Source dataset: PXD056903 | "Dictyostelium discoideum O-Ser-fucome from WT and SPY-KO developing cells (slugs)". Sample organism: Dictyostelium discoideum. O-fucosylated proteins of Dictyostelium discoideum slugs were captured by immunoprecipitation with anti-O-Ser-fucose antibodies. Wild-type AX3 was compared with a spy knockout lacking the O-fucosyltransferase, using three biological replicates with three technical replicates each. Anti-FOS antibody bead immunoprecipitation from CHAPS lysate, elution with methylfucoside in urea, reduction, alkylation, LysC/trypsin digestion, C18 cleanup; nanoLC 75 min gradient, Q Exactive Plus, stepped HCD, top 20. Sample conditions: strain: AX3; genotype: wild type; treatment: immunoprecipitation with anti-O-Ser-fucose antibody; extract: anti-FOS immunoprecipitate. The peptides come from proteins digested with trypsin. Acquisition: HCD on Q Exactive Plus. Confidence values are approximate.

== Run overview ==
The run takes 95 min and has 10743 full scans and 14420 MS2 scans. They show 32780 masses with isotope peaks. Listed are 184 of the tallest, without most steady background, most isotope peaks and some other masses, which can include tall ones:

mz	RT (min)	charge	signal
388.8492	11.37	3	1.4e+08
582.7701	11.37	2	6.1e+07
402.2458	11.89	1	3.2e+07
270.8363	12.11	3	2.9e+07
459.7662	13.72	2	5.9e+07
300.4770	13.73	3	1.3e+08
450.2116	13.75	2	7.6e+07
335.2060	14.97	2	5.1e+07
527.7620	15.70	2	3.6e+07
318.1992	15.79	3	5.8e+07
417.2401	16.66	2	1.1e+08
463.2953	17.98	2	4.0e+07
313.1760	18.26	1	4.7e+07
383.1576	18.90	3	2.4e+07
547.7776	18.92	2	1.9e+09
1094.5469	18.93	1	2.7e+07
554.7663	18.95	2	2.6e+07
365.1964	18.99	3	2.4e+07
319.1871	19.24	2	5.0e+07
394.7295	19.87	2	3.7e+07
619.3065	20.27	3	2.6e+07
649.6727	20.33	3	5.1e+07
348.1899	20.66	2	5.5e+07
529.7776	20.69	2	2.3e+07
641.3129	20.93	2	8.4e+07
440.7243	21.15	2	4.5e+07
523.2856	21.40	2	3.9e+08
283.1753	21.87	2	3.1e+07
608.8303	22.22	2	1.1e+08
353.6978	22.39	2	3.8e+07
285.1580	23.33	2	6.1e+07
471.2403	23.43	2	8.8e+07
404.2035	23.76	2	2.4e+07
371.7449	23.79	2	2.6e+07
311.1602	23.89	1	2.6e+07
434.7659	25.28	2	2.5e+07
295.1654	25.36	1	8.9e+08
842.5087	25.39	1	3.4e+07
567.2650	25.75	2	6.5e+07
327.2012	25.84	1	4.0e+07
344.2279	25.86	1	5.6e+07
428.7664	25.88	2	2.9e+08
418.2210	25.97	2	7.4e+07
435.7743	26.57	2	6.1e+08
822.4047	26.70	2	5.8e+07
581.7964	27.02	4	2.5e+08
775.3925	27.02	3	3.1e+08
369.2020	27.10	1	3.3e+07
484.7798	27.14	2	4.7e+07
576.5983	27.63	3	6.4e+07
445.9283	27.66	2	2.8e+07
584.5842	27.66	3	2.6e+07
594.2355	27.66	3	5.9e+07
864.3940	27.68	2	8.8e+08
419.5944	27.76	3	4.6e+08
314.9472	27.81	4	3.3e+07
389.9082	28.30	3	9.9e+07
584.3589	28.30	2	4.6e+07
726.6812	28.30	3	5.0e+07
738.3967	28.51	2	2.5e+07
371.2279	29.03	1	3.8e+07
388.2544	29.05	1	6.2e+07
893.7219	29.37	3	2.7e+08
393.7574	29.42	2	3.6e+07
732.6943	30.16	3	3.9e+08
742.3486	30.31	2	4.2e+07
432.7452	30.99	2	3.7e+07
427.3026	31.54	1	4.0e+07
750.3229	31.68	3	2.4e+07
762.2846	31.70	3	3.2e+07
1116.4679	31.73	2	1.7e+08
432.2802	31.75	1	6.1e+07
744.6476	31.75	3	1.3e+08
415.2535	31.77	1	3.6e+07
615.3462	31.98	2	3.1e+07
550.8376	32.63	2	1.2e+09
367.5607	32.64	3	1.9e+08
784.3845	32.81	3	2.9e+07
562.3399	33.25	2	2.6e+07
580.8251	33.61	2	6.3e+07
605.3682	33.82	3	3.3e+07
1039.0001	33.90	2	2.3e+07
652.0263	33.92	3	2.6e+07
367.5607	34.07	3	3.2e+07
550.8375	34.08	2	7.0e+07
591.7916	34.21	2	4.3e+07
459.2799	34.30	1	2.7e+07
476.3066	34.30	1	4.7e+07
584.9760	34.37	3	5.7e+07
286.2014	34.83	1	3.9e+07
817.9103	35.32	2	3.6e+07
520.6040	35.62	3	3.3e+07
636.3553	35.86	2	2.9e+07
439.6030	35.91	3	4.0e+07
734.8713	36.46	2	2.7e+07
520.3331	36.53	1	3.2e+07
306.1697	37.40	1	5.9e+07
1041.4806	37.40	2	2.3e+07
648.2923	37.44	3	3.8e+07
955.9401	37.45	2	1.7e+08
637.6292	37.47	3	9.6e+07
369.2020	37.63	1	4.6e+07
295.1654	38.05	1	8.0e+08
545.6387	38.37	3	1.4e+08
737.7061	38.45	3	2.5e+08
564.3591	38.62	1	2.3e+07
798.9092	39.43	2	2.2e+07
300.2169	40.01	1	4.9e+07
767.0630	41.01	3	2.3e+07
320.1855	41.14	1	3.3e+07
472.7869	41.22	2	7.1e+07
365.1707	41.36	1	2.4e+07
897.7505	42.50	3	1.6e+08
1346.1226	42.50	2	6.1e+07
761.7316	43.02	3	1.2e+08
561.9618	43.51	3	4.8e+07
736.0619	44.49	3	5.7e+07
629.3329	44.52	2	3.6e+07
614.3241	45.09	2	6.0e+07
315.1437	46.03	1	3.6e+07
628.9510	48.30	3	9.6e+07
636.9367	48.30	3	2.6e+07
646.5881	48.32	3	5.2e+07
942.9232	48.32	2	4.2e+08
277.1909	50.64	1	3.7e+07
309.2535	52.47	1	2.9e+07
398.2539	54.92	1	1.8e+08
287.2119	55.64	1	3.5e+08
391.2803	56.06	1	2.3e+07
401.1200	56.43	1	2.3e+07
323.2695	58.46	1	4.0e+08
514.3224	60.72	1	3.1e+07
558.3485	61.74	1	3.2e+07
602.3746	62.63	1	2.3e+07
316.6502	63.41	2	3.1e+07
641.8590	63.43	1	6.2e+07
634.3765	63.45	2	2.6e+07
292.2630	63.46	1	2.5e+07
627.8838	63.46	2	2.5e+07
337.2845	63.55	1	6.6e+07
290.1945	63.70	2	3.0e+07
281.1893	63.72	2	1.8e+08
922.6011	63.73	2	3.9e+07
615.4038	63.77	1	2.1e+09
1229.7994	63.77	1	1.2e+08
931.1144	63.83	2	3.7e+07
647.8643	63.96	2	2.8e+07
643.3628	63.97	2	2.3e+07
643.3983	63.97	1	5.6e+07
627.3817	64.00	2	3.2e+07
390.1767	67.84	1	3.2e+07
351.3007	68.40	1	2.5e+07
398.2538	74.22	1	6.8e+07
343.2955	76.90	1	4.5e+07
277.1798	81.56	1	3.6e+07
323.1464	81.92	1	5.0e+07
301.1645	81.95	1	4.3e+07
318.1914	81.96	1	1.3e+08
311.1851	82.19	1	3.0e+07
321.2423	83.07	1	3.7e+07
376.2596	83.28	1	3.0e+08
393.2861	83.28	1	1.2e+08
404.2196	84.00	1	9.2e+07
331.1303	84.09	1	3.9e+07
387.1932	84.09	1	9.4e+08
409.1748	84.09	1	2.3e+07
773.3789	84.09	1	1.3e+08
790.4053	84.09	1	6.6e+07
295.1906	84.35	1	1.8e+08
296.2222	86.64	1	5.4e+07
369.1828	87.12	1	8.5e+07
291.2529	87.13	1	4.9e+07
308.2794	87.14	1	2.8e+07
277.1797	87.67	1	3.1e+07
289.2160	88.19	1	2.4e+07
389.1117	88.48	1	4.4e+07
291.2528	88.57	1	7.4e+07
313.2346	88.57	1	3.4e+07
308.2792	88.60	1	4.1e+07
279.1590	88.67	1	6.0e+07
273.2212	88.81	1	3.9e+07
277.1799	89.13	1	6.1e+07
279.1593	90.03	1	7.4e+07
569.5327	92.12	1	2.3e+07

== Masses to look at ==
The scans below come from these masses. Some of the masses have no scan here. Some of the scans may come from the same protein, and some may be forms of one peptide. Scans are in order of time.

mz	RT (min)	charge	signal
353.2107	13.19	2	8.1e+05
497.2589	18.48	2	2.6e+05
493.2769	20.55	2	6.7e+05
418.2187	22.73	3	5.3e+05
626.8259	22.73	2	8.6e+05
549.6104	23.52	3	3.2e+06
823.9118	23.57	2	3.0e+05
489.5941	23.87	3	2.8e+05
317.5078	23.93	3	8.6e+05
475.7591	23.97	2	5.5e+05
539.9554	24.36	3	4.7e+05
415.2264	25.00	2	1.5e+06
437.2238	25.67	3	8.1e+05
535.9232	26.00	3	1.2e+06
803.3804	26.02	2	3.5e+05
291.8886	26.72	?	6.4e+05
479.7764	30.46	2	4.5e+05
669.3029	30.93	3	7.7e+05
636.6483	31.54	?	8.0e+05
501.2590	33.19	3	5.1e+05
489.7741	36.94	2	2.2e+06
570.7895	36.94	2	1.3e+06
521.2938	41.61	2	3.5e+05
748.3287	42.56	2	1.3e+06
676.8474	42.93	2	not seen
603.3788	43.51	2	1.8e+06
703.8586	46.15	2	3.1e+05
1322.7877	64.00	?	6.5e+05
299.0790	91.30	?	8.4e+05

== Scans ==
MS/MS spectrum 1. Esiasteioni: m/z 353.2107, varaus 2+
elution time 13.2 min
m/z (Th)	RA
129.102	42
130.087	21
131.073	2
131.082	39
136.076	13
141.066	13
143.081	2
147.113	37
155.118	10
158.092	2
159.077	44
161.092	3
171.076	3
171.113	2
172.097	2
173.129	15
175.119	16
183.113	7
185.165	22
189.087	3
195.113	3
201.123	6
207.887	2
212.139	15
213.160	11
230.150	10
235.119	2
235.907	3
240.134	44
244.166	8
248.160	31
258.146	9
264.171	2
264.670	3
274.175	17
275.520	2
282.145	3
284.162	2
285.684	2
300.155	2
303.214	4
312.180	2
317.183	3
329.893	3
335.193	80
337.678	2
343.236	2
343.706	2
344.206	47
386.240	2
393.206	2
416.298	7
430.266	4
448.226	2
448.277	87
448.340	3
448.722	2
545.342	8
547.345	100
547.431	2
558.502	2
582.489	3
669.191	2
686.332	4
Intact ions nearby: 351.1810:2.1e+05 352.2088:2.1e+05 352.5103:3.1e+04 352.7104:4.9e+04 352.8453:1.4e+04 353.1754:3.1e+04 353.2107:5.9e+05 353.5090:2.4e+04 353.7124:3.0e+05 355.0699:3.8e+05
Labelled peaks:
- 147.11: y1+
- 248.16: y2+
- 335.19: y3+
- 448.28: y4+
- 547.35: y5+
- 274.18: y5++
- 159.08: b2+
- 258.15: b3+
- 129.10: y1-H2O+
- 130.09: y1-NH3+
- 317.18: y3-H2O+
- 430.27: y4-H2O+
- 141.07: b2-H2O+
- 240.13: b3-H2O+
- 131.08: a2+
- 230.15: a3+
- 344.21: p-H2O++
- 161.09: int. ST-CO
- 171.08: int. ST-H2O
- 173.13: int. TV-CO
- 183.11: int. TV-H2O
- 185.17: int. VI-CO
- 189.09: int. ST
- 201.12: int. TV
- 213.16: int. VI
Best match: GTVISTK, probability 95%
Source protein: Small ribosomal subunit protein uS17 (rps11, Q54S90)

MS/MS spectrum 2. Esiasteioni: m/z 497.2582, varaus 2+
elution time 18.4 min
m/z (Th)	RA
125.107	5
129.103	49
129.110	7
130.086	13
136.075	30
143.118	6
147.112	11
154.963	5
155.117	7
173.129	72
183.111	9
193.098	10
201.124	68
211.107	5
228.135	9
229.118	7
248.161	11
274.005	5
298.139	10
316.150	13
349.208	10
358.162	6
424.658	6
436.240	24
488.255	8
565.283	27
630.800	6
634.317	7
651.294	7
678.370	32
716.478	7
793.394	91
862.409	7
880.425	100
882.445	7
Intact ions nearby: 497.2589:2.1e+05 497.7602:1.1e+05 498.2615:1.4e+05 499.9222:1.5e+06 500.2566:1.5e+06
Labelled peaks:
- 147.11: y1+
- 248.16: y2+
- 349.21: y3+
- 436.24: y4+
- 565.28: y5+
- 678.37: y6+
- 793.39: y7+
- 880.43: y8+
- 201.12: b2+
- 316.15: b3+
- 129.10: y1-H2O+
- 130.09: y1-NH3+
- 862.41: y8-H2O+
- 183.11: b2-H2O+
- 298.14: b3-H2O+
- 173.13: a2+
- 488.26: p-H2O++
- 229.12: int. DL
- 358.16: int. DLE
Best match: LSDLESTTK, probability 99%
Source protein: Large ribosomal subunit protein bL28m (DDB_G0281601, Q54TR3)

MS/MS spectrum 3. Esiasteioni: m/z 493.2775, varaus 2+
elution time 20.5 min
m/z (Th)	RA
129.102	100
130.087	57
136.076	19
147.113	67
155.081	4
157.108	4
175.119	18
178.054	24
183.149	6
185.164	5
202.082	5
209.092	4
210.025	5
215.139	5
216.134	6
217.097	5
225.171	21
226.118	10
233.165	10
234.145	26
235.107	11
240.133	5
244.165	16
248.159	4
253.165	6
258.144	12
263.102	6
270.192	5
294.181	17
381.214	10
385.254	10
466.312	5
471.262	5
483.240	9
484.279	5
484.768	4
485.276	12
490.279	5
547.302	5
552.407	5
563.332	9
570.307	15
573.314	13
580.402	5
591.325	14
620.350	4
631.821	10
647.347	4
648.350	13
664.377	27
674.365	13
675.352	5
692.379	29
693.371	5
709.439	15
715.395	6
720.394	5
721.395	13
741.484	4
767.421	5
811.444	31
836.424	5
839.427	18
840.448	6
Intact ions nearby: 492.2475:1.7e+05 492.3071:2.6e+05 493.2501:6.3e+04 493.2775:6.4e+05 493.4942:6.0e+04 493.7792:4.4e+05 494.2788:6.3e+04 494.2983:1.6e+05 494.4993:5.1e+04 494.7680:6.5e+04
Labelled peaks:
- 147.11: y1+
- 294.18: y2+
- 270.19: b2+
- 490.28: b4+
- 591.33: b5+
- 692.38: b6+
- 839.43: b7+
- 129.10: y1-H2O+
- 130.09: y1-NH3+
- 240.13: y4-NH3++
- 811.44: y7-H2O+
- 253.17: b2-NH3+
- 573.31: b5-H2O+
- 674.37: b6-H2O+
- 675.35: b6-NH3+
- 563.33: a5+
- 664.38: a6+
- 484.28: p-H2O++
- 484.77: p-NH3++
- 136.08: immonium Y
Best match: RLYGTTFK, probability 99%
Source protein: Large ribosomal subunit protein eL31 (rpl31, Q54XB5)

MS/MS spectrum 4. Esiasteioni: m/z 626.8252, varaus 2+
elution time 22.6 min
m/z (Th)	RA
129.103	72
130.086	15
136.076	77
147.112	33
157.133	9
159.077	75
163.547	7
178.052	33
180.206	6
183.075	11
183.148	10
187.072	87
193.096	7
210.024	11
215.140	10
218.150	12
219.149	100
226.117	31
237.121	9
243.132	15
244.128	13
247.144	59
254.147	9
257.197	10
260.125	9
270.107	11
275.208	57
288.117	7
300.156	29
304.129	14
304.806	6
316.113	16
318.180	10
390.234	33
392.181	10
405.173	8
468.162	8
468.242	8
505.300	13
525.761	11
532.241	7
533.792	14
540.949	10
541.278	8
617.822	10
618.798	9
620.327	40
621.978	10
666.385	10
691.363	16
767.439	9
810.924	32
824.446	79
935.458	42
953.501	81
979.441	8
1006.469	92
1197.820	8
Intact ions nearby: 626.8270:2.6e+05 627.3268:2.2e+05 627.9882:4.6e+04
Labelled peaks:
- 147.11: y1+
- 275.21: y2+
- 390.23: y3+
- 666.39: y5+
- 767.44: y6+
- 824.45: y7+
- 953.50: y8+
- 533.79: y9++
- 187.07: b2+
- 300.16: b3+
- 129.10: y1-H2O+
- 130.09: y1-NH3+
- 257.20: y2-H2O+
- 468.24: y8-H2O++
- 159.08: a2+
- 617.82: p-H2O++
- 215.14: int. IE-CO
- 243.13: int. IE
- 244.13: int. DK
- 270.11: int. EGT-H2O
- 288.12: int. EGT
- 392.18: int. YID
- 136.08: immonium Y
Best match: DAIEGTYIDKK, probability 99%
Source protein: Small ribosomal subunit protein uS17 (rps11, Q54S90)

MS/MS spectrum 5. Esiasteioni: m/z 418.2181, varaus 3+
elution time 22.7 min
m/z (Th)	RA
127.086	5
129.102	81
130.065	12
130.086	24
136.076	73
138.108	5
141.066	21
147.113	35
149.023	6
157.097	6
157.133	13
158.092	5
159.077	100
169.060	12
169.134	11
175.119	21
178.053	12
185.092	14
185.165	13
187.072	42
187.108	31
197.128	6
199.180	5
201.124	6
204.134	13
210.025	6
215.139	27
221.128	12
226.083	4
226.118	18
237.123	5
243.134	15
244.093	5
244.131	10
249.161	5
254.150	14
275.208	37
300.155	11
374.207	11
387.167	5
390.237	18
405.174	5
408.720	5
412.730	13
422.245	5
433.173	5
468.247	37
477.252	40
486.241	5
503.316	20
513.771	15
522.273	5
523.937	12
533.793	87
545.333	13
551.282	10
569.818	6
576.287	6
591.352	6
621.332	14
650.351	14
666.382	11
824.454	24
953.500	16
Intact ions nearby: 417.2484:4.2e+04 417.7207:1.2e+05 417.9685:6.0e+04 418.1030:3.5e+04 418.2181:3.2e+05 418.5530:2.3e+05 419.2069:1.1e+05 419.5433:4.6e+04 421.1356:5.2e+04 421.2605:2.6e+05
Same neutral mass as scan 4, at another charge and at about the same time. Shared peaks include that scan's b3+, y1+, y2+, y3+, y5+, y7+, y8+ and y9++.
Labelled peaks:
- 147.11: y1+
- 275.21: y2+
- 138.11: y2++
- 390.24: y3+
- 503.32: y4+
- 666.38: y5+
- 824.45: y7+
- 412.73: y7++
- 953.50: y8+
- 477.25: y8++
- 533.79: y9++
- 187.07: b2+
- 300.16: b3+
- 129.10: y1-H2O+
- 130.09: y1-NH3+
- 187.11: y3-NH3++
- 468.25: y8-H2O++
- 169.06: b2-H2O+
- 159.08: a2+
- 215.14: int. IE-CO
- 243.13: int. IE
- 244.13: int. DK
- 136.08: immonium Y
Best match: DAIEGTYIDKK, probability 99%
Source protein: Small ribosomal subunit protein uS17 (rps11, Q54S90)

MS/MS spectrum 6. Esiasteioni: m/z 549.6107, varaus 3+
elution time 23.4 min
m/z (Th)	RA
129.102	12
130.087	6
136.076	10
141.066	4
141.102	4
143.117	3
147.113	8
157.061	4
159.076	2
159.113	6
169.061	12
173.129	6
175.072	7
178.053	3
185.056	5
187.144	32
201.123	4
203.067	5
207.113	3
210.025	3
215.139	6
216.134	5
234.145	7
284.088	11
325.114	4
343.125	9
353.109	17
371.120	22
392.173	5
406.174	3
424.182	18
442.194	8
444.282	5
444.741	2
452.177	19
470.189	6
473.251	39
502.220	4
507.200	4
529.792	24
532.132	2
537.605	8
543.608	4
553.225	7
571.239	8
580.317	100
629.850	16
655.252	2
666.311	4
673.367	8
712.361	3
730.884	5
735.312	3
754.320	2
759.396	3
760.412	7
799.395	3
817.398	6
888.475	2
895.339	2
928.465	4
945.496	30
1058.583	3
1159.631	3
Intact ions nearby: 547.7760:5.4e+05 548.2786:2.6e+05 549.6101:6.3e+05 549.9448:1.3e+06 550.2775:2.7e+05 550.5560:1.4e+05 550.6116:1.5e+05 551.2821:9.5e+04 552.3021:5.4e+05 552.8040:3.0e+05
Labelled peaks:
- 147.11: y1+
- 234.15: y2+
- 444.28: y4+
- 760.41: y6+
- 888.48: y7+
- 444.74: y7++
- 945.50: y8+
- 473.25: y8++
- 1058.58: y9+
- 529.79: y9++
- 1159.63: y10+
- 580.32: y10++
- 629.85: y11++
- 673.37: y12++
- 730.88: y13++
- 759.40: y14++
- 129.10: y1-H2O+
- 130.09: y1-NH3+
- 216.13: y2-H2O+
- 928.47: y8-NH3+
- 169.06: b2-H2O+
- 284.09: b3-H2O+
- 371.12: b4-H2O+
- 470.19: b5-H2O+
- 571.24: b6-H2O+
- 159.08: a2+
- 543.61: p-H2O+++
- 173.13: int. VT-CO
- 175.07: int. DS-CO
- 185.06: int. DS-H2O
- 187.14: int. TI-CO
- 201.12: int. VT
- 203.07: int. DS
- 215.14: int. TI
- 502.22: int. GQC[+57.0215]R
Best match: EGDSVTIGQC[+57.0215]RPLSK, probability 99%
Source protein: Small ribosomal subunit protein uS17 (rps11, Q54S90)

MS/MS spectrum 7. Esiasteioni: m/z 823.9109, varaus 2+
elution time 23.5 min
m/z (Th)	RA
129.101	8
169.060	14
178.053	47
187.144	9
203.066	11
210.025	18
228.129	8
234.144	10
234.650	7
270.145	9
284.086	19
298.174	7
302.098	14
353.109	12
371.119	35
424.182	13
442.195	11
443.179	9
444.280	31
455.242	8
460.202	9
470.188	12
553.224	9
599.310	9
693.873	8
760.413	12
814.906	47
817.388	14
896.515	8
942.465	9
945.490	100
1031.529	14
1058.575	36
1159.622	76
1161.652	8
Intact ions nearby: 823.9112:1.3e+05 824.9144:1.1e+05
The same neutral mass as scan 6, in a different charge state and at about the same time. Shared peaks include that scan's y2+, y4+, y6+, y8+, y9+ and y10+.
Labelled peaks:
- 234.14: y2+
- 444.28: y4+
- 760.41: y6+
- 945.49: y8+
- 1058.58: y9+
- 1159.62: y10+
- 302.10: b3+
- 129.10: y1-H2O+
- 169.06: b2-H2O+
- 284.09: b3-H2O+
- 371.12: b4-H2O+
- 470.19: b5-H2O+
- 814.91: p-H2O++
- 203.07: int. DS
- 298.17: int. PLS
Best match: EGDSVTIGQC[+57.0215]RPLSK, probability 99%
Source protein: Small ribosomal subunit protein uS17 (rps11, Q54S90)

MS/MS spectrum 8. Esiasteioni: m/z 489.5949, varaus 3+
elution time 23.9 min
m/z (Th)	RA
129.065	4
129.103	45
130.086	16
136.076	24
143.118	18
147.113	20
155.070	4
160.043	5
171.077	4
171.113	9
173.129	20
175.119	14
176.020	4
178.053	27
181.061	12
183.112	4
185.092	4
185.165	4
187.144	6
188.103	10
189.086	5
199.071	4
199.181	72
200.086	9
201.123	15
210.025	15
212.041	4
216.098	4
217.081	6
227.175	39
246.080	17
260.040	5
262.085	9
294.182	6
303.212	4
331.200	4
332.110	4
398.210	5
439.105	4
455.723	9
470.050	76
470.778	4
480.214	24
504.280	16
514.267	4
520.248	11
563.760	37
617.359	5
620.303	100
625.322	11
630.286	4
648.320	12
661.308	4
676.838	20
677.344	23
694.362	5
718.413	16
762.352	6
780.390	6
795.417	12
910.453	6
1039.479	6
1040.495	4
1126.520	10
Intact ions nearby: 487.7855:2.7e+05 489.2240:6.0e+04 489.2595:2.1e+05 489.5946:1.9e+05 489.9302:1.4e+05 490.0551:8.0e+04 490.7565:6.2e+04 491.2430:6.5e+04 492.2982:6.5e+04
Labelled peaks:
- 147.11: y1+
- 303.21: y2+
- 694.36: y5+
- 795.42: y6+
- 398.21: y6++
- 910.45: y7+
- 455.72: y7++
- 1039.48: y8+
- 520.25: y8++
- 1126.52: y9+
- 563.76: y9++
- 620.30: y10++
- 676.84: y11++
- 227.18: b2+
- 129.10: y1-H2O+
- 130.09: y1-NH3+
- 677.34: y5-NH3+
- 199.18: a2+
- 173.13: int. LS-CO
- 183.11: int. LS-H2O
- 188.10: int. TN-CO
- 189.09: int. SE-CO
- 199.07: int. SE-H2O
- 201.12: int. LS
- 216.10: int. TN
- 217.08: int. SE
- 332.11: int. SED
- 136.08: immonium Y
Best match: ILLSEDTNNYRK picked at isotope +1, probability 99%
Source protein: B box-type domain-containing protein (DDB_G0293274, Q54C10)

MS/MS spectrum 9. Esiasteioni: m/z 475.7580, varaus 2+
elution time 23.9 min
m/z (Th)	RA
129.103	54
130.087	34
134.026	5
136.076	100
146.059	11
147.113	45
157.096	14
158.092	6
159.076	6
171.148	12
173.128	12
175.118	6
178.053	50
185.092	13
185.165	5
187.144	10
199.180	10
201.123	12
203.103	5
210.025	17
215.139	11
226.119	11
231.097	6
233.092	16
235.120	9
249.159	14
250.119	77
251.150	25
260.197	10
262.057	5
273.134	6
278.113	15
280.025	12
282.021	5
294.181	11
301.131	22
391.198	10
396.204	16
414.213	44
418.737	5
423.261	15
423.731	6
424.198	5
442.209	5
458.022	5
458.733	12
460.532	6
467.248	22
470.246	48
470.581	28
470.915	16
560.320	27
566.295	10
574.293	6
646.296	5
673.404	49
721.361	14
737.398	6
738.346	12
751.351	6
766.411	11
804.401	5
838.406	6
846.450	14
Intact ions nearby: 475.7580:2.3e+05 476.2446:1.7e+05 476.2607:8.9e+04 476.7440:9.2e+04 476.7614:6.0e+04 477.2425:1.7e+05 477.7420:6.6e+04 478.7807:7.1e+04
Labelled peaks:
- 147.11: y1+
- 260.20: y2+
- 423.26: y3+
- 560.32: y4+
- 673.40: y5+
- 418.74: y6++
- 278.11: b2+
- 391.20: b3+
- 804.40: b6+
- 129.10: y1-H2O+
- 130.09: y1-NH3+
- 250.12: a2+
- 467.25: p-NH3++
- 414.21: int. YLH
- 136.08: immonium Y
Best match: NYLHYIK, probability 99%
Source protein: Small ribosomal subunit protein uS17 (rps11, Q54S90)

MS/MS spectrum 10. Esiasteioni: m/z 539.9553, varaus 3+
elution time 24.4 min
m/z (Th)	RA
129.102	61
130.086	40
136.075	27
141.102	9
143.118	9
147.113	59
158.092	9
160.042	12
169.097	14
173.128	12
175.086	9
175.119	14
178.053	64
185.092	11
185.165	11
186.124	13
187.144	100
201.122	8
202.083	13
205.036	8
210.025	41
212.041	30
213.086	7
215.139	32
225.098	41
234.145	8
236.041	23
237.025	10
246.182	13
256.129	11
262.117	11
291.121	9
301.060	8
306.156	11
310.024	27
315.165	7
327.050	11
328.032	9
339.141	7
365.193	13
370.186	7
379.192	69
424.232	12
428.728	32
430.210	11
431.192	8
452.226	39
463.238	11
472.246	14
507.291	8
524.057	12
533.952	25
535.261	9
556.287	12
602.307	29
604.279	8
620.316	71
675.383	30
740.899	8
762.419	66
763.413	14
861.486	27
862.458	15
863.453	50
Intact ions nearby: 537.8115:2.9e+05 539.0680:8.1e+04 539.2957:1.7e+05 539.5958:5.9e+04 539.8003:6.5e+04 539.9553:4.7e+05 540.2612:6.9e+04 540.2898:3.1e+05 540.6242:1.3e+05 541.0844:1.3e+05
Labelled peaks:
- 147.11: y1+
- 246.18: y2+
- 507.29: y4+
- 675.38: y6+
- 762.42: y7+
- 861.49: y8+
- 740.90: y14++
- 225.10: b2+
- 339.14: b3+
- 452.23: b4+
- 620.32: b6+
- 379.19: b7++
- 428.73: b8++
- 472.25: b9++
- 556.29: b11++
- 129.10: y1-H2O+
- 130.09: y1-NH3+
- 602.31: b6-H2O+
- 370.19: b7-H2O++
- 463.24: b9-H2O++
- 424.23: a4+
- 533.95: p-H2O+++
- 141.10: int. PA-CO
- 169.10: int. PA
- 185.09: int. SP
- 202.08: int. SN
- 256.13: int. SPA
- 262.12: int. FN
- 306.16: int. PAH
- 315.17: int. SNI
- 430.21: int. PAFN
Best match: HSNIPAHVSPAFNVK, probability 99%
Source protein: Small ribosomal subunit protein uS17 (rps11, Q54S90)

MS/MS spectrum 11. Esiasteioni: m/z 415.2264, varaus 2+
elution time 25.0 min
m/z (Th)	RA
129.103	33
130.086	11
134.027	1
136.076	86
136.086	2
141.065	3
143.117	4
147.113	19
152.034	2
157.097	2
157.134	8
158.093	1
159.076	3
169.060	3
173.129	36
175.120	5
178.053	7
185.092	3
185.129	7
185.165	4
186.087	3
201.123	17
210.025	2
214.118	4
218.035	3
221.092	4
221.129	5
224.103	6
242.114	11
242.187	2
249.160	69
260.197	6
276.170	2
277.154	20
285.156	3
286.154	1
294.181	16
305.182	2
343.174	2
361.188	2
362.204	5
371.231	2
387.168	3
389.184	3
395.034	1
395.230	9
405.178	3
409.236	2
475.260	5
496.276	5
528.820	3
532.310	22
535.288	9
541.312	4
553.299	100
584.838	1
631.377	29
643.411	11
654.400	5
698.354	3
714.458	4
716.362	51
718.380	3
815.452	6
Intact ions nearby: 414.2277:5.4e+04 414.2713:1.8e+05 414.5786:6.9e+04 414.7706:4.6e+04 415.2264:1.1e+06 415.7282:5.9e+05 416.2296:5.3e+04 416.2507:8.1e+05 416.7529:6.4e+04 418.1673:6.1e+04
Labelled peaks:
- 147.11: y1+
- 294.18: y2+
- 395.23: y3+
- 496.28: y4+
- 553.30: y5+
- 716.36: y6+
- 277.15: b2+
- 129.10: y1-H2O+
- 130.09: y1-NH3+
- 276.17: y2-H2O+
- 535.29: y5-H2O+
- 698.35: y6-H2O+
- 249.16: a2+
- 141.07: int. GT-H2O
- 159.08: int. GT
- 221.09: int. YG
- 136.08: immonium Y
Best match: LYGTTFK, probability 99%
Source protein: Large ribosomal subunit protein eL31 (rpl31, Q54XB5)

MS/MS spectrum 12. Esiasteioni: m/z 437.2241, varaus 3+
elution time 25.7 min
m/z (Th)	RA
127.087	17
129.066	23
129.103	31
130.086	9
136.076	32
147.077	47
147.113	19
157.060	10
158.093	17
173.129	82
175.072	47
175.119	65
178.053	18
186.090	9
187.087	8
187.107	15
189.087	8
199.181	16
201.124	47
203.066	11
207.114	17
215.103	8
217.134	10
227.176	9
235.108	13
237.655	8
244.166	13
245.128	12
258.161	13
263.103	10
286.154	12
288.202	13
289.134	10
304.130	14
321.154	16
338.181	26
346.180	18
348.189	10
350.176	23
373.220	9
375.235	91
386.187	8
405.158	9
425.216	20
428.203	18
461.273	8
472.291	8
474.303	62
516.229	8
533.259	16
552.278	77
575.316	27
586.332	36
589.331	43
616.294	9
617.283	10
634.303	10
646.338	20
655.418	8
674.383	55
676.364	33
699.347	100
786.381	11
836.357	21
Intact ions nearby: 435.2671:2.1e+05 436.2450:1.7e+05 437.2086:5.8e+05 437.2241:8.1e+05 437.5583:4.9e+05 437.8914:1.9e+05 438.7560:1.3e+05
Labelled peaks:
- 175.12: y1+
- 288.20: y2+
- 375.24: y3+
- 474.30: y4+
- 237.66: y4++
- 589.33: y5+
- 676.36: y6+
- 289.13: b2+
- 386.19: b3+
- 533.26: b4+
- 634.30: b5+
- 836.36: b7+
- 158.09: y1-NH3+
- 516.23: b4-NH3+
- 616.29: b5-H2O+
- 617.28: b5-NH3+
- 346.18: int. PFT
- 405.16: int. C[+57.0215]PF
Best match: KC[+57.0215]PFTSDVSIR, probability 99%
Source protein: Small ribosomal subunit protein uS17 (rps11, Q54S90)

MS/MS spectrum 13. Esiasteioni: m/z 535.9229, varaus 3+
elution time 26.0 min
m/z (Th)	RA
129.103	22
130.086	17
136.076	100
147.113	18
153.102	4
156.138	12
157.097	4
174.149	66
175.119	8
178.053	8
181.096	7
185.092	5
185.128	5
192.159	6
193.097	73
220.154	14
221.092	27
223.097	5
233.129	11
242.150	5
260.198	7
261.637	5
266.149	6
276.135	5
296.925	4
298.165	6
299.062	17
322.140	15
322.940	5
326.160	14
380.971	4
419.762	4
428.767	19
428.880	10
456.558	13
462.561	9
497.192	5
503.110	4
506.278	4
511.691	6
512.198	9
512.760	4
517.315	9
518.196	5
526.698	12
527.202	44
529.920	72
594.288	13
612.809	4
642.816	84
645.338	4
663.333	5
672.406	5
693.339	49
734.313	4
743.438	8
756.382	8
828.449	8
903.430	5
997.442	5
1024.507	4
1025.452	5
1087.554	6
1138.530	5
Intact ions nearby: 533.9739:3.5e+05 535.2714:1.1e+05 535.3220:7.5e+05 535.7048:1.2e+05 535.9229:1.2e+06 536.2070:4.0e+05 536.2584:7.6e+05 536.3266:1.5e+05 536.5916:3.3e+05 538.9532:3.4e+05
Labelled peaks:
- 147.11: y1+
- 260.20: y2+
- 1024.51: y8+
- 512.76: y8++
- 594.29: y9++
- 642.82: y10++
- 428.88: y10+++
- 693.34: y11++
- 462.56: y11+++
- 221.09: b2+
- 322.14: b3+
- 129.10: y1-H2O+
- 130.09: y1-NH3+
- 193.10: a2+
- 529.92: p-H2O+++
- 734.31: int. PYSDRD
- 136.08: immonium Y
Best match: GYTPYSDRDQYLK, probability 99%
Source protein: Calcium-binding protein F-like (cbp12, Q54QU0)

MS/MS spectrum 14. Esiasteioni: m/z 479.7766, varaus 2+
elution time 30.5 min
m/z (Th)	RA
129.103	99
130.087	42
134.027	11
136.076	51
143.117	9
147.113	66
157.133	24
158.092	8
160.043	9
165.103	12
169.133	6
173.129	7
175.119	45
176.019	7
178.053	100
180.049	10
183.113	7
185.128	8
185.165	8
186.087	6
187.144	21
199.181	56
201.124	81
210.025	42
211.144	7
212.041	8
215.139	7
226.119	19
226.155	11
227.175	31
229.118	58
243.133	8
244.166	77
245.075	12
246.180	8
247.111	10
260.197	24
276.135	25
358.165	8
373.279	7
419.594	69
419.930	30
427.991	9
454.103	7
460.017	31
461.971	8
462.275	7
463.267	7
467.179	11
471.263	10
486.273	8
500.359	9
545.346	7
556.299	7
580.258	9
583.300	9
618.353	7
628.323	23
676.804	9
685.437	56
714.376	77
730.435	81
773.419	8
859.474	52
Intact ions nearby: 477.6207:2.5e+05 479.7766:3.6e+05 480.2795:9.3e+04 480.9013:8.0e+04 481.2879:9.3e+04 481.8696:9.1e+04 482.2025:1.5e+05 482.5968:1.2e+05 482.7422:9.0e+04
Labelled peaks:
- 147.11: y1+
- 260.20: y2+
- 373.28: y3+
- 730.44: y6+
- 859.47: y7+
- 229.12: b2+
- 358.17: b3+
- 129.10: y1-H2O+
- 130.09: y1-NH3+
- 201.12: a2+
- 471.26: p-NH3++
Best match: VEEDLILK, probability 85%; alternatively anything else, probability 15%
Source protein: B box-type domain-containing protein (DDB_G0293274, Q54C10)

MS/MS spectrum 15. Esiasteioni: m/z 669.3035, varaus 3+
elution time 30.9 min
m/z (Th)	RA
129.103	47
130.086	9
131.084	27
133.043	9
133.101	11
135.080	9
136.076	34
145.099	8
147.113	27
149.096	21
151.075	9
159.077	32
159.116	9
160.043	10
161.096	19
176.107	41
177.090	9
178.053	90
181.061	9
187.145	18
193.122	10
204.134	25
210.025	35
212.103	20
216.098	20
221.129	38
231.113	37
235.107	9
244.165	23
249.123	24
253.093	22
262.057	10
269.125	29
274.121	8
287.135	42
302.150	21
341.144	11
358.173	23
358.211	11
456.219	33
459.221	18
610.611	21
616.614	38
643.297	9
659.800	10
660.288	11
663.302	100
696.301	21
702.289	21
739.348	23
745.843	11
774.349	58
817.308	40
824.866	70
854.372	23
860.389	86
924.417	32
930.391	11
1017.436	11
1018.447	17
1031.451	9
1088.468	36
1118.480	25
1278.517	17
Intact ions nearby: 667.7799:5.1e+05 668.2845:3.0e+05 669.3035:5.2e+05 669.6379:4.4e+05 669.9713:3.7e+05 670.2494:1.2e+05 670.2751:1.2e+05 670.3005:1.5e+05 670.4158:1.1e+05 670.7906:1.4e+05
Labelled peaks:
- 147.11: y1+
- 204.13: y2+
- 456.22: y4+
- 702.29: y6+
- 817.31: y7+
- 930.39: y8+
- 1031.45: y9+
- 1118.48: y10+
- 1278.52: y11+
- 696.30: y12++
- 745.84: y13++
- 774.35: y14++
- 824.87: y15++
- 860.39: y16++
- 924.42: y17++
- 616.61: y17+++
- 159.08: b2+
- 287.14: b3+
- 358.17: b4+
- 459.22: b5+
- 129.10: y1-H2O+
- 130.09: y1-NH3+
- 269.13: b3-H2O+
- 341.14: b4-NH3+
- 131.08: a2+
- 663.30: p-H2O+++
- 216.10: int. SQ
- 253.09: int. DH
- 274.12: int. LC[+57.0215]
- 133.04: immonium C(cam)
Best match: ASQATGVLC[+57.0215]STIDMDHDGK, probability 99%
Source protein: Calcium-binding protein F-like (cbp12, Q54QU0)

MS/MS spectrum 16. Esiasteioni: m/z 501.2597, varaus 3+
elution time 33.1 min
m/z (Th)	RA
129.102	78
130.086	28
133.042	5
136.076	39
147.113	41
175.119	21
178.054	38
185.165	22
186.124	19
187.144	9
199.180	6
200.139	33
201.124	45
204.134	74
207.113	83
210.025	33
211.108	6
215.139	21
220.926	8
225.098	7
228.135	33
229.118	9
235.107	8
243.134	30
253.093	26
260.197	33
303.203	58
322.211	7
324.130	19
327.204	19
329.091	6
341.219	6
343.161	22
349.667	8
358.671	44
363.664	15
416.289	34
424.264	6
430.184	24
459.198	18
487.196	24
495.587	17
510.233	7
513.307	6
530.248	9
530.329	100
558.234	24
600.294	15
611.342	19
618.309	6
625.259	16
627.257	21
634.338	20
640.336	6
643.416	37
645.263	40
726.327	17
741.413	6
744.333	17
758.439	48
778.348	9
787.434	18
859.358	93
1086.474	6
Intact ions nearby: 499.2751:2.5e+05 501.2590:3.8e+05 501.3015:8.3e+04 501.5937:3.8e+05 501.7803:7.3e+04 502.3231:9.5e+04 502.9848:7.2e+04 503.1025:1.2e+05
Labelled peaks:
- 147.11: y1+
- 204.13: y2+
- 303.20: y3+
- 416.29: y4+
- 530.33: y5+
- 643.42: y6+
- 322.21: y6++
- 758.44: y7+
- 634.34: y12++
- 235.11: b2+
- 487.20: b4+
- 558.23: b5+
- 645.26: b6+
- 744.33: b7+
- 859.36: b8+
- 430.18: b8++
- 1086.47: b10+
- 600.29: b11++
- 129.10: y1-H2O+
- 130.09: y1-NH3+
- 186.12: y2-H2O+
- 513.31: y5-NH3+
- 741.41: y7-NH3+
- 627.26: b6-H2O+
- 726.33: b7-H2O+
- 363.66: b7-H2O++
- 207.11: a2+
- 459.20: a4+
- 495.59: p-NH3+++
- 200.14: int. IN-CO
- 201.12: int. DI-CO
- 225.10: int. DH-CO
- 228.14: int. IN
- 229.12: int. DI
- 253.09: int. DH
- 324.13: int. DHA
- 327.20: int. NLV
- 341.22: int. INL
- 343.16: int. DIN
Best match: SFDHASVDINLVGK, probability 99%
Source protein: Large ribosomal subunit protein uL6 (rpl9, Q54XI5)

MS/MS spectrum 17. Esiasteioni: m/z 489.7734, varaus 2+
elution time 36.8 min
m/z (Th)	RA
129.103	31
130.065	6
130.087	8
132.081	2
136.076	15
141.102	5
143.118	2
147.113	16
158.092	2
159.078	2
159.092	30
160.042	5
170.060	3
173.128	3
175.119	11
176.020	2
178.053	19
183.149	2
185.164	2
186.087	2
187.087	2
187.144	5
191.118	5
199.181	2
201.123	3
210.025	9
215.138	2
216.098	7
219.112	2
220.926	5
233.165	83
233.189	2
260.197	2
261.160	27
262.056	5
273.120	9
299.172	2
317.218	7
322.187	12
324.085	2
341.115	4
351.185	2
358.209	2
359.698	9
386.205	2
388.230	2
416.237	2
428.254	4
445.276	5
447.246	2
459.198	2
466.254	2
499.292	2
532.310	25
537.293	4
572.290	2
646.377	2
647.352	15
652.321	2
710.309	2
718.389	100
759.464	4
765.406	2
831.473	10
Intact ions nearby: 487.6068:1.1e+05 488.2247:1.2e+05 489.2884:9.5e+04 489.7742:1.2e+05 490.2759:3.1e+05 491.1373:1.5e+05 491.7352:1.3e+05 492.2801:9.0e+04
Labelled peaks:
- 147.11: y1+
- 260.20: y2+
- 317.22: y3+
- 445.28: y4+
- 532.31: y5+
- 718.39: y6+
- 359.70: y6++
- 831.47: y7+
- 416.24: y7++
- 261.16: b2+
- 129.10: y1-H2O+
- 130.09: y1-NH3+
- 428.25: y4-NH3+
- 351.19: y6-NH3++
- 233.17: a2+
- 158.09: int. QG-CO
- 186.09: int. QG
- 216.10: int. SQ
- 273.12: int. SQG
- 299.17: int. QGI
- 386.21: int. SQGI
- 459.20: int. WSQG
- 159.09: immonium W
Best match: FLWSQGIK, probability 99%
Source protein: Large ribosomal subunit protein eL31 (rpl31, Q54XB5)

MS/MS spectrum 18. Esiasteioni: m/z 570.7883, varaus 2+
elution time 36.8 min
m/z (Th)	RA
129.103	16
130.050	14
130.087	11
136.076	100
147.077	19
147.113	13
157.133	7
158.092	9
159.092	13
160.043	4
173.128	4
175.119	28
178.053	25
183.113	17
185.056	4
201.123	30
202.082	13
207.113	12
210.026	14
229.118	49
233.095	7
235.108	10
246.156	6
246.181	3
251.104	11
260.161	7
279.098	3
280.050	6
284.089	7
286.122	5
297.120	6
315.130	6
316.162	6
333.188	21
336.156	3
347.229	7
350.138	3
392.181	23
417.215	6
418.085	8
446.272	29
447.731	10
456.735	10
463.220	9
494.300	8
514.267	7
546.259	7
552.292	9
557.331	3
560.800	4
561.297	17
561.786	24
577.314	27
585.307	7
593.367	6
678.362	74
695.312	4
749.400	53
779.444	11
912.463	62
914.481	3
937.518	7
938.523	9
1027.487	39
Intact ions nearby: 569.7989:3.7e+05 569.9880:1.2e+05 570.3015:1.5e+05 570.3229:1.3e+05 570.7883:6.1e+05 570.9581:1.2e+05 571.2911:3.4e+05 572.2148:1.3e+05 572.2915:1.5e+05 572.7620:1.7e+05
Labelled peaks:
- 175.12: y1+
- 246.16: y2+
- 333.19: y3+
- 446.27: y4+
- 577.31: y5+
- 678.36: y6+
- 749.40: y7+
- 912.46: y8+
- 456.74: y8++
- 1027.49: y9+
- 229.12: b2+
- 392.18: b3+
- 463.22: b4+
- 695.31: b6+
- 158.09: y1-NH3+
- 316.16: y3-NH3+
- 447.73: y8-H2O++
- 546.26: b5-H2O+
- 201.12: a2+
- 561.79: p-H2O++
- 207.11: int. YA-CO
- 233.10: int. TM
- 235.11: int. YA
- 251.10: int. DY-CO
- 279.10: int. DY
- 336.16: int. YAT
- 350.14: int. DYA
- 417.22: int. ATML
- 136.08: immonium Y
Best match: IDYATMLSAR, probability 99%
Source protein: Calcium-binding protein F-like (cbp12, Q54QU0)
Probable second peptide in the scan: SNGTWVFTVK, charge 2, m/z 569.80; its peaks: y1+ 147.11, b2+ 202.08, y2+ 246.18, y3+ 347.23, y4+ 494.30, y5+ 593.37, y6+ 779.44, y8+ 937.52

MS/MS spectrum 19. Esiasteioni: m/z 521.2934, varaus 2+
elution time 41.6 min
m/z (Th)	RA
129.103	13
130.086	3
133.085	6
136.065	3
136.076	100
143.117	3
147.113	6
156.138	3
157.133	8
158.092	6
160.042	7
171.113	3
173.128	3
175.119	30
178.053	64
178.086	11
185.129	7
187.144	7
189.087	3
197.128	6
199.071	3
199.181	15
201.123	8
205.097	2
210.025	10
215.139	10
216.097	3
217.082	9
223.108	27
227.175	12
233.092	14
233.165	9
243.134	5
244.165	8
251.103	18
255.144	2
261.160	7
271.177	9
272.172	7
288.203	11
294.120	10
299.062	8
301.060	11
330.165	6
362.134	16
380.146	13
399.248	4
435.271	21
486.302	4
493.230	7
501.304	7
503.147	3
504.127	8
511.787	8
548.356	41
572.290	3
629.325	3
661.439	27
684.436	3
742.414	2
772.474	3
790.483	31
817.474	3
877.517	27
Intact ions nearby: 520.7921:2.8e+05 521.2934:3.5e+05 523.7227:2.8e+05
Labelled peaks:
- 175.12: y1+
- 288.20: y2+
- 435.27: y3+
- 548.36: y4+
- 661.44: y5+
- 790.48: y6+
- 877.52: y7+
- 251.10: b2+
- 380.15: b3+
- 493.23: b4+
- 158.09: y1-NH3+
- 271.18: y2-NH3+
- 772.47: y6-H2O+
- 233.09: b2-H2O+
- 362.13: b3-H2O+
- 223.11: a2+
- 511.79: p-H2O++
- 189.09: int. SE-CO
- 199.07: int. SE-H2O
- 199.18: int. IL-CO
- 215.14: int. EI-CO
- 217.08: int. SE
- 227.18: int. IL
- 233.17: int. LF-CO
- 243.13: int. EI
- 261.16: int. LF
- 330.17: int. SEI
- 136.08: immonium Y
Best match: YSEILFLR picked at isotope +1, probability 99%
Source protein: Type-3 glutamine synthetase (glnA3, Q54WR9)

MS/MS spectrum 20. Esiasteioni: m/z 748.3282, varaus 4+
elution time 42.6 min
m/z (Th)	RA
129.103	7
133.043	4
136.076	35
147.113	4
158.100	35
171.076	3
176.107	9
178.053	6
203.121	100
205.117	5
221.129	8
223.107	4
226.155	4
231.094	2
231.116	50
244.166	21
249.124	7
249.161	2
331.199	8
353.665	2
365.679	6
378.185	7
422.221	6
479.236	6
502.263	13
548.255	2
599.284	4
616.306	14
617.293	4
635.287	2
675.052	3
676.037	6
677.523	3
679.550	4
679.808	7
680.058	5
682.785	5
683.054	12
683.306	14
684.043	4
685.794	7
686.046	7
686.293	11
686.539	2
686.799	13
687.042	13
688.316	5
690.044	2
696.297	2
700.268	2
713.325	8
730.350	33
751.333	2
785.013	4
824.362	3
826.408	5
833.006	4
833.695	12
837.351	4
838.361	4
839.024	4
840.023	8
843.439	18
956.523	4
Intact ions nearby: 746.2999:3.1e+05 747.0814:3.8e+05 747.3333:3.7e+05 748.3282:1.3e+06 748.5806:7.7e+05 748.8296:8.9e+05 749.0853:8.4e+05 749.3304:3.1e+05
Labelled peaks: none
Best match: no confident match

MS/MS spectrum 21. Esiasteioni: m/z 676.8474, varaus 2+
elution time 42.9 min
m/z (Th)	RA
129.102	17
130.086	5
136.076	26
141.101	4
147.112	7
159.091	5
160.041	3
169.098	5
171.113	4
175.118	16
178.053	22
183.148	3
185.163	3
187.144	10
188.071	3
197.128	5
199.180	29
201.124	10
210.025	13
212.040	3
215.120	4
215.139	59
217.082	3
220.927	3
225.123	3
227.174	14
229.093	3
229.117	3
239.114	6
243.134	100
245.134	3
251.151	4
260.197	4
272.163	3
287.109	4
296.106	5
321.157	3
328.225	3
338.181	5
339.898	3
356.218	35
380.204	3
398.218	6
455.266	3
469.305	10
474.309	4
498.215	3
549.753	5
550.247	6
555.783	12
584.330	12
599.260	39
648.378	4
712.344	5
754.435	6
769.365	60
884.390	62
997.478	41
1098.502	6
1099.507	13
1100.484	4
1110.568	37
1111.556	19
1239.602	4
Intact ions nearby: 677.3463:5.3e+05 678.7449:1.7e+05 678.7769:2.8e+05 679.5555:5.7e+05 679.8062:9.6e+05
Labelled peaks:
- 175.12: y1+
- 338.18: y2+
- 498.22: y3+
- 599.26: y4+
- 712.34: y5+
- 769.37: y6+
- 884.39: y7+
- 997.48: y8+
- 1110.57: y9+
- 555.78: y9++
- 1239.60: y10+
- 243.13: b2+
- 356.22: b3+
- 469.31: b4+
- 584.33: b5+
- 754.44: b7+
- 321.16: y2-NH3+
- 225.12: b2-H2O+
- 215.14: a2+
- 328.23: a3+
- 171.11: int. GI
- 199.18: int. LL-CO
- 201.12: int. LD-CO
- 227.17: int. LL
- 229.12: int. LD
- 272.16: int. GIT
- 136.08: immonium Y
Best match: IELLDGITC[+57.0215]YR, probability 99%
Source protein: Large ribosomal subunit protein uL6 (rpl9, Q54XI5)

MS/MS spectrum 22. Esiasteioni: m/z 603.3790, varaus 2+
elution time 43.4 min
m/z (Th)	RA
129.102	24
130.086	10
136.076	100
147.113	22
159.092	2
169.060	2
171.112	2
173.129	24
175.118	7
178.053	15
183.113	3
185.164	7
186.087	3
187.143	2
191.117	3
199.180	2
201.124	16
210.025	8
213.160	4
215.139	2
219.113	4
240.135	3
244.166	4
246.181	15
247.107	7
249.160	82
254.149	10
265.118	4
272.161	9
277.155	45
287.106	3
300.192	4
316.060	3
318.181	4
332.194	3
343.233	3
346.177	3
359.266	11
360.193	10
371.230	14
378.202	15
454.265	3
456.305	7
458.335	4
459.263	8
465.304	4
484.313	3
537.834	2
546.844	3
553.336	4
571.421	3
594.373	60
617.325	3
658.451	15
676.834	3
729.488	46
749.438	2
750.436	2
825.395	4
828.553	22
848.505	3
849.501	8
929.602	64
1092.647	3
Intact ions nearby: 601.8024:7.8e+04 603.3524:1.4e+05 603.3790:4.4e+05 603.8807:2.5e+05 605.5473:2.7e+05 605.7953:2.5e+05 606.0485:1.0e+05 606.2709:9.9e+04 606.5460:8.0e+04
Labelled peaks:
- 147.11: y1+
- 246.18: y2+
- 359.27: y3+
- 458.34: y4+
- 571.42: y5+
- 658.45: y6+
- 729.49: y7+
- 828.55: y8+
- 929.60: y9+
- 465.30: y9++
- 546.84: y10++
- 277.16: b2+
- 378.20: b3+
- 129.10: y1-H2O+
- 130.09: y1-NH3+
- 456.31: y9-H2O++
- 537.83: y10-H2O++
- 360.19: b3-H2O+
- 459.26: b4-H2O+
- 617.33: b6-H2O+
- 249.16: a2+
- 594.37: p-H2O++
- 171.11: int. VA
- 173.13: int. TV-CO
- 183.11: int. TV-H2O
- 185.16: int. LV-CO
- 201.12: int. TV
- 213.16: int. LV
- 247.11: int. YT-H2O
- 254.15: int. TVA-H2O
- 265.12: int. YT
- 272.16: int. TVA
- 300.19: int. SLV
- 371.23: int. VASL
- 136.08: immonium Y
Best match: LYTVASLVIVK, probability 99%
Source protein: Large ribosomal subunit protein eL31 (rpl31, Q54XB5)

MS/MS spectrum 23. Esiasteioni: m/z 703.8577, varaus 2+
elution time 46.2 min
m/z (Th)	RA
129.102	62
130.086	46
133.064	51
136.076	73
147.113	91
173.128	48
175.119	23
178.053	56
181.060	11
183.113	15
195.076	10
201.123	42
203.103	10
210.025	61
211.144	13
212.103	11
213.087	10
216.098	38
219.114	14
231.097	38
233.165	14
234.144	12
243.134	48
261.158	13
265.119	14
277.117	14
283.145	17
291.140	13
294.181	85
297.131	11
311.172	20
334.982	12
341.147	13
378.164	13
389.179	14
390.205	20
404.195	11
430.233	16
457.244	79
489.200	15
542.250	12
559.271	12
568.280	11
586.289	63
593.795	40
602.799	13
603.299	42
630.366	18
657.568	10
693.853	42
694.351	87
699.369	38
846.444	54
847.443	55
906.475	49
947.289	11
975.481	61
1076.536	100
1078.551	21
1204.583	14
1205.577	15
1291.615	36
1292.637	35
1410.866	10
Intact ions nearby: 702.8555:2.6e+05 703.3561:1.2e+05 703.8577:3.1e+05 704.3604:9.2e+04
Labelled peaks:
- 147.11: y1+
- 294.18: y2+
- 457.24: y3+
- 586.29: y4+
- 699.37: y5+
- 846.44: y6+
- 975.48: y7+
- 1076.54: y8+
- 1204.58: y9+
- 602.80: y9++
- 1291.62: y10+
- 201.12: b2+
- 430.23: b4+
- 559.27: b5+
- 129.10: y1-H2O+
- 130.09: y1-NH3+
- 568.28: y4-H2O+
- 593.80: y9-H2O++
- 183.11: b2-H2O+
- 311.17: b3-H2O+
- 542.25: b5-NH3+
- 173.13: a2+
- 693.85: p-H2O++
- 694.35: p-NH3++
- 203.10: int. TE-CO
- 213.09: int. TE-H2O
- 216.10: int. SQ
- 231.10: int. TE
- 233.17: int. FL-CO
- 243.13: int. LE
- 261.16: int. FL
- 277.12: int. EF
- 378.16: int. TEF
- 390.21: int. EFL
- 136.08: immonium Y
- 603.30: y9++ isotope
- 847.44: y6+ isotope
- 1205.58: y9+ isotope
Best match: LSQTEFLEYFK picked at isotope +2, probability 99%
Source protein: Calcium-binding protein F-like (cbp12, Q54QU0)

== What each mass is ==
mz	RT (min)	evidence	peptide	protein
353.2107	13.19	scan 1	GTVISTK	rps11
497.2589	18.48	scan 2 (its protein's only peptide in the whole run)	LSDLESTTK	Large ribosomal subunit protein bL28m (Q54TR3) (rests on one peptide)
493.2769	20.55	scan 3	RLYGTTFK	rpl31
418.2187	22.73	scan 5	DAIEGTYIDKK	rps11
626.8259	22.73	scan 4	DAIEGTYIDKK	rps11
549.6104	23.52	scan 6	EGDSVTIGQC[+57.0215]RPLSK	rps11
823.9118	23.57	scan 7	EGDSVTIGQC[+57.0215]RPLSK	rps11
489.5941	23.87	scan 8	ILLSEDTNNYRK picked at isotope +1	B box-type domain-containing protein (Q54C10)
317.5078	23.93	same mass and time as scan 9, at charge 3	NYLHYIK	rps11
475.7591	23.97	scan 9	NYLHYIK	rps11
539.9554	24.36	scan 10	HSNIPAHVSPAFNVK	rps11
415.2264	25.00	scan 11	LYGTTFK	rpl31
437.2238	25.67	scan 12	KC[+57.0215]PFTSDVSIR	rps11
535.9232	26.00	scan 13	GYTPYSDRDQYLK	cbp12
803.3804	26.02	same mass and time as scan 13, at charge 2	GYTPYSDRDQYLK	cbp12
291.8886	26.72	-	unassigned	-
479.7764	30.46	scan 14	VEEDLILK	B box-type domain-containing protein (Q54C10)
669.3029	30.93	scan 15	ASQATGVLC[+57.0215]STIDMDHDGK	cbp12
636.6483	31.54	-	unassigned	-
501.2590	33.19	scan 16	SFDHASVDINLVGK	rpl9
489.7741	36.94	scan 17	FLWSQGIK	rpl31
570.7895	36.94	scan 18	IDYATMLSAR	cbp12
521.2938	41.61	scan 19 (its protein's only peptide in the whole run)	YSEILFLR picked at isotope +1	glnA3 (rests on one peptide)
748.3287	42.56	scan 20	unassigned	-
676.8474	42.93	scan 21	IELLDGITC[+57.0215]YR	rpl9
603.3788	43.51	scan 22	LYTVASLVIVK	rpl31
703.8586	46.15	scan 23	LSQTEFLEYFK picked at isotope +2	cbp12
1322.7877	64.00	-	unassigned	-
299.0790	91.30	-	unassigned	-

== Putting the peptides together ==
- Scans 1, 4, 5, 6, 7, 9, 10 and 12: 6 peptides of Small ribosomal subunit protein uS17 (rps11, Q54S90). These scans cover residues 47-67, 73-79, 89-95 and 104-133 of its 155 residues.
- Scans 3, 11, 17 and 22: 4 peptides of Large ribosomal subunit protein eL31 (rpl31, Q54XB5). These scans cover residues 18-25, 57-64 and 88-98 of its 111 residues.
- Scans 8 and 14: 2 peptides of B box-type domain-containing protein (DDB_G0293274, Q54C10). These scans cover residues 170-177 and 318-329 of its 540 residues.
- Scans 13, 15, 18 and 23: 4 peptides of Calcium-binding protein F-like (cbp12, Q54QU0). These scans cover residues 46-64, 109-119, 122-134 and 158-167 of its 171 residues.
- Scans 16 and 21: 2 peptides of Large ribosomal subunit protein uL6 (rpl9, Q54XI5). These scans cover residues 37-50 and 124-134 of its 188 residues.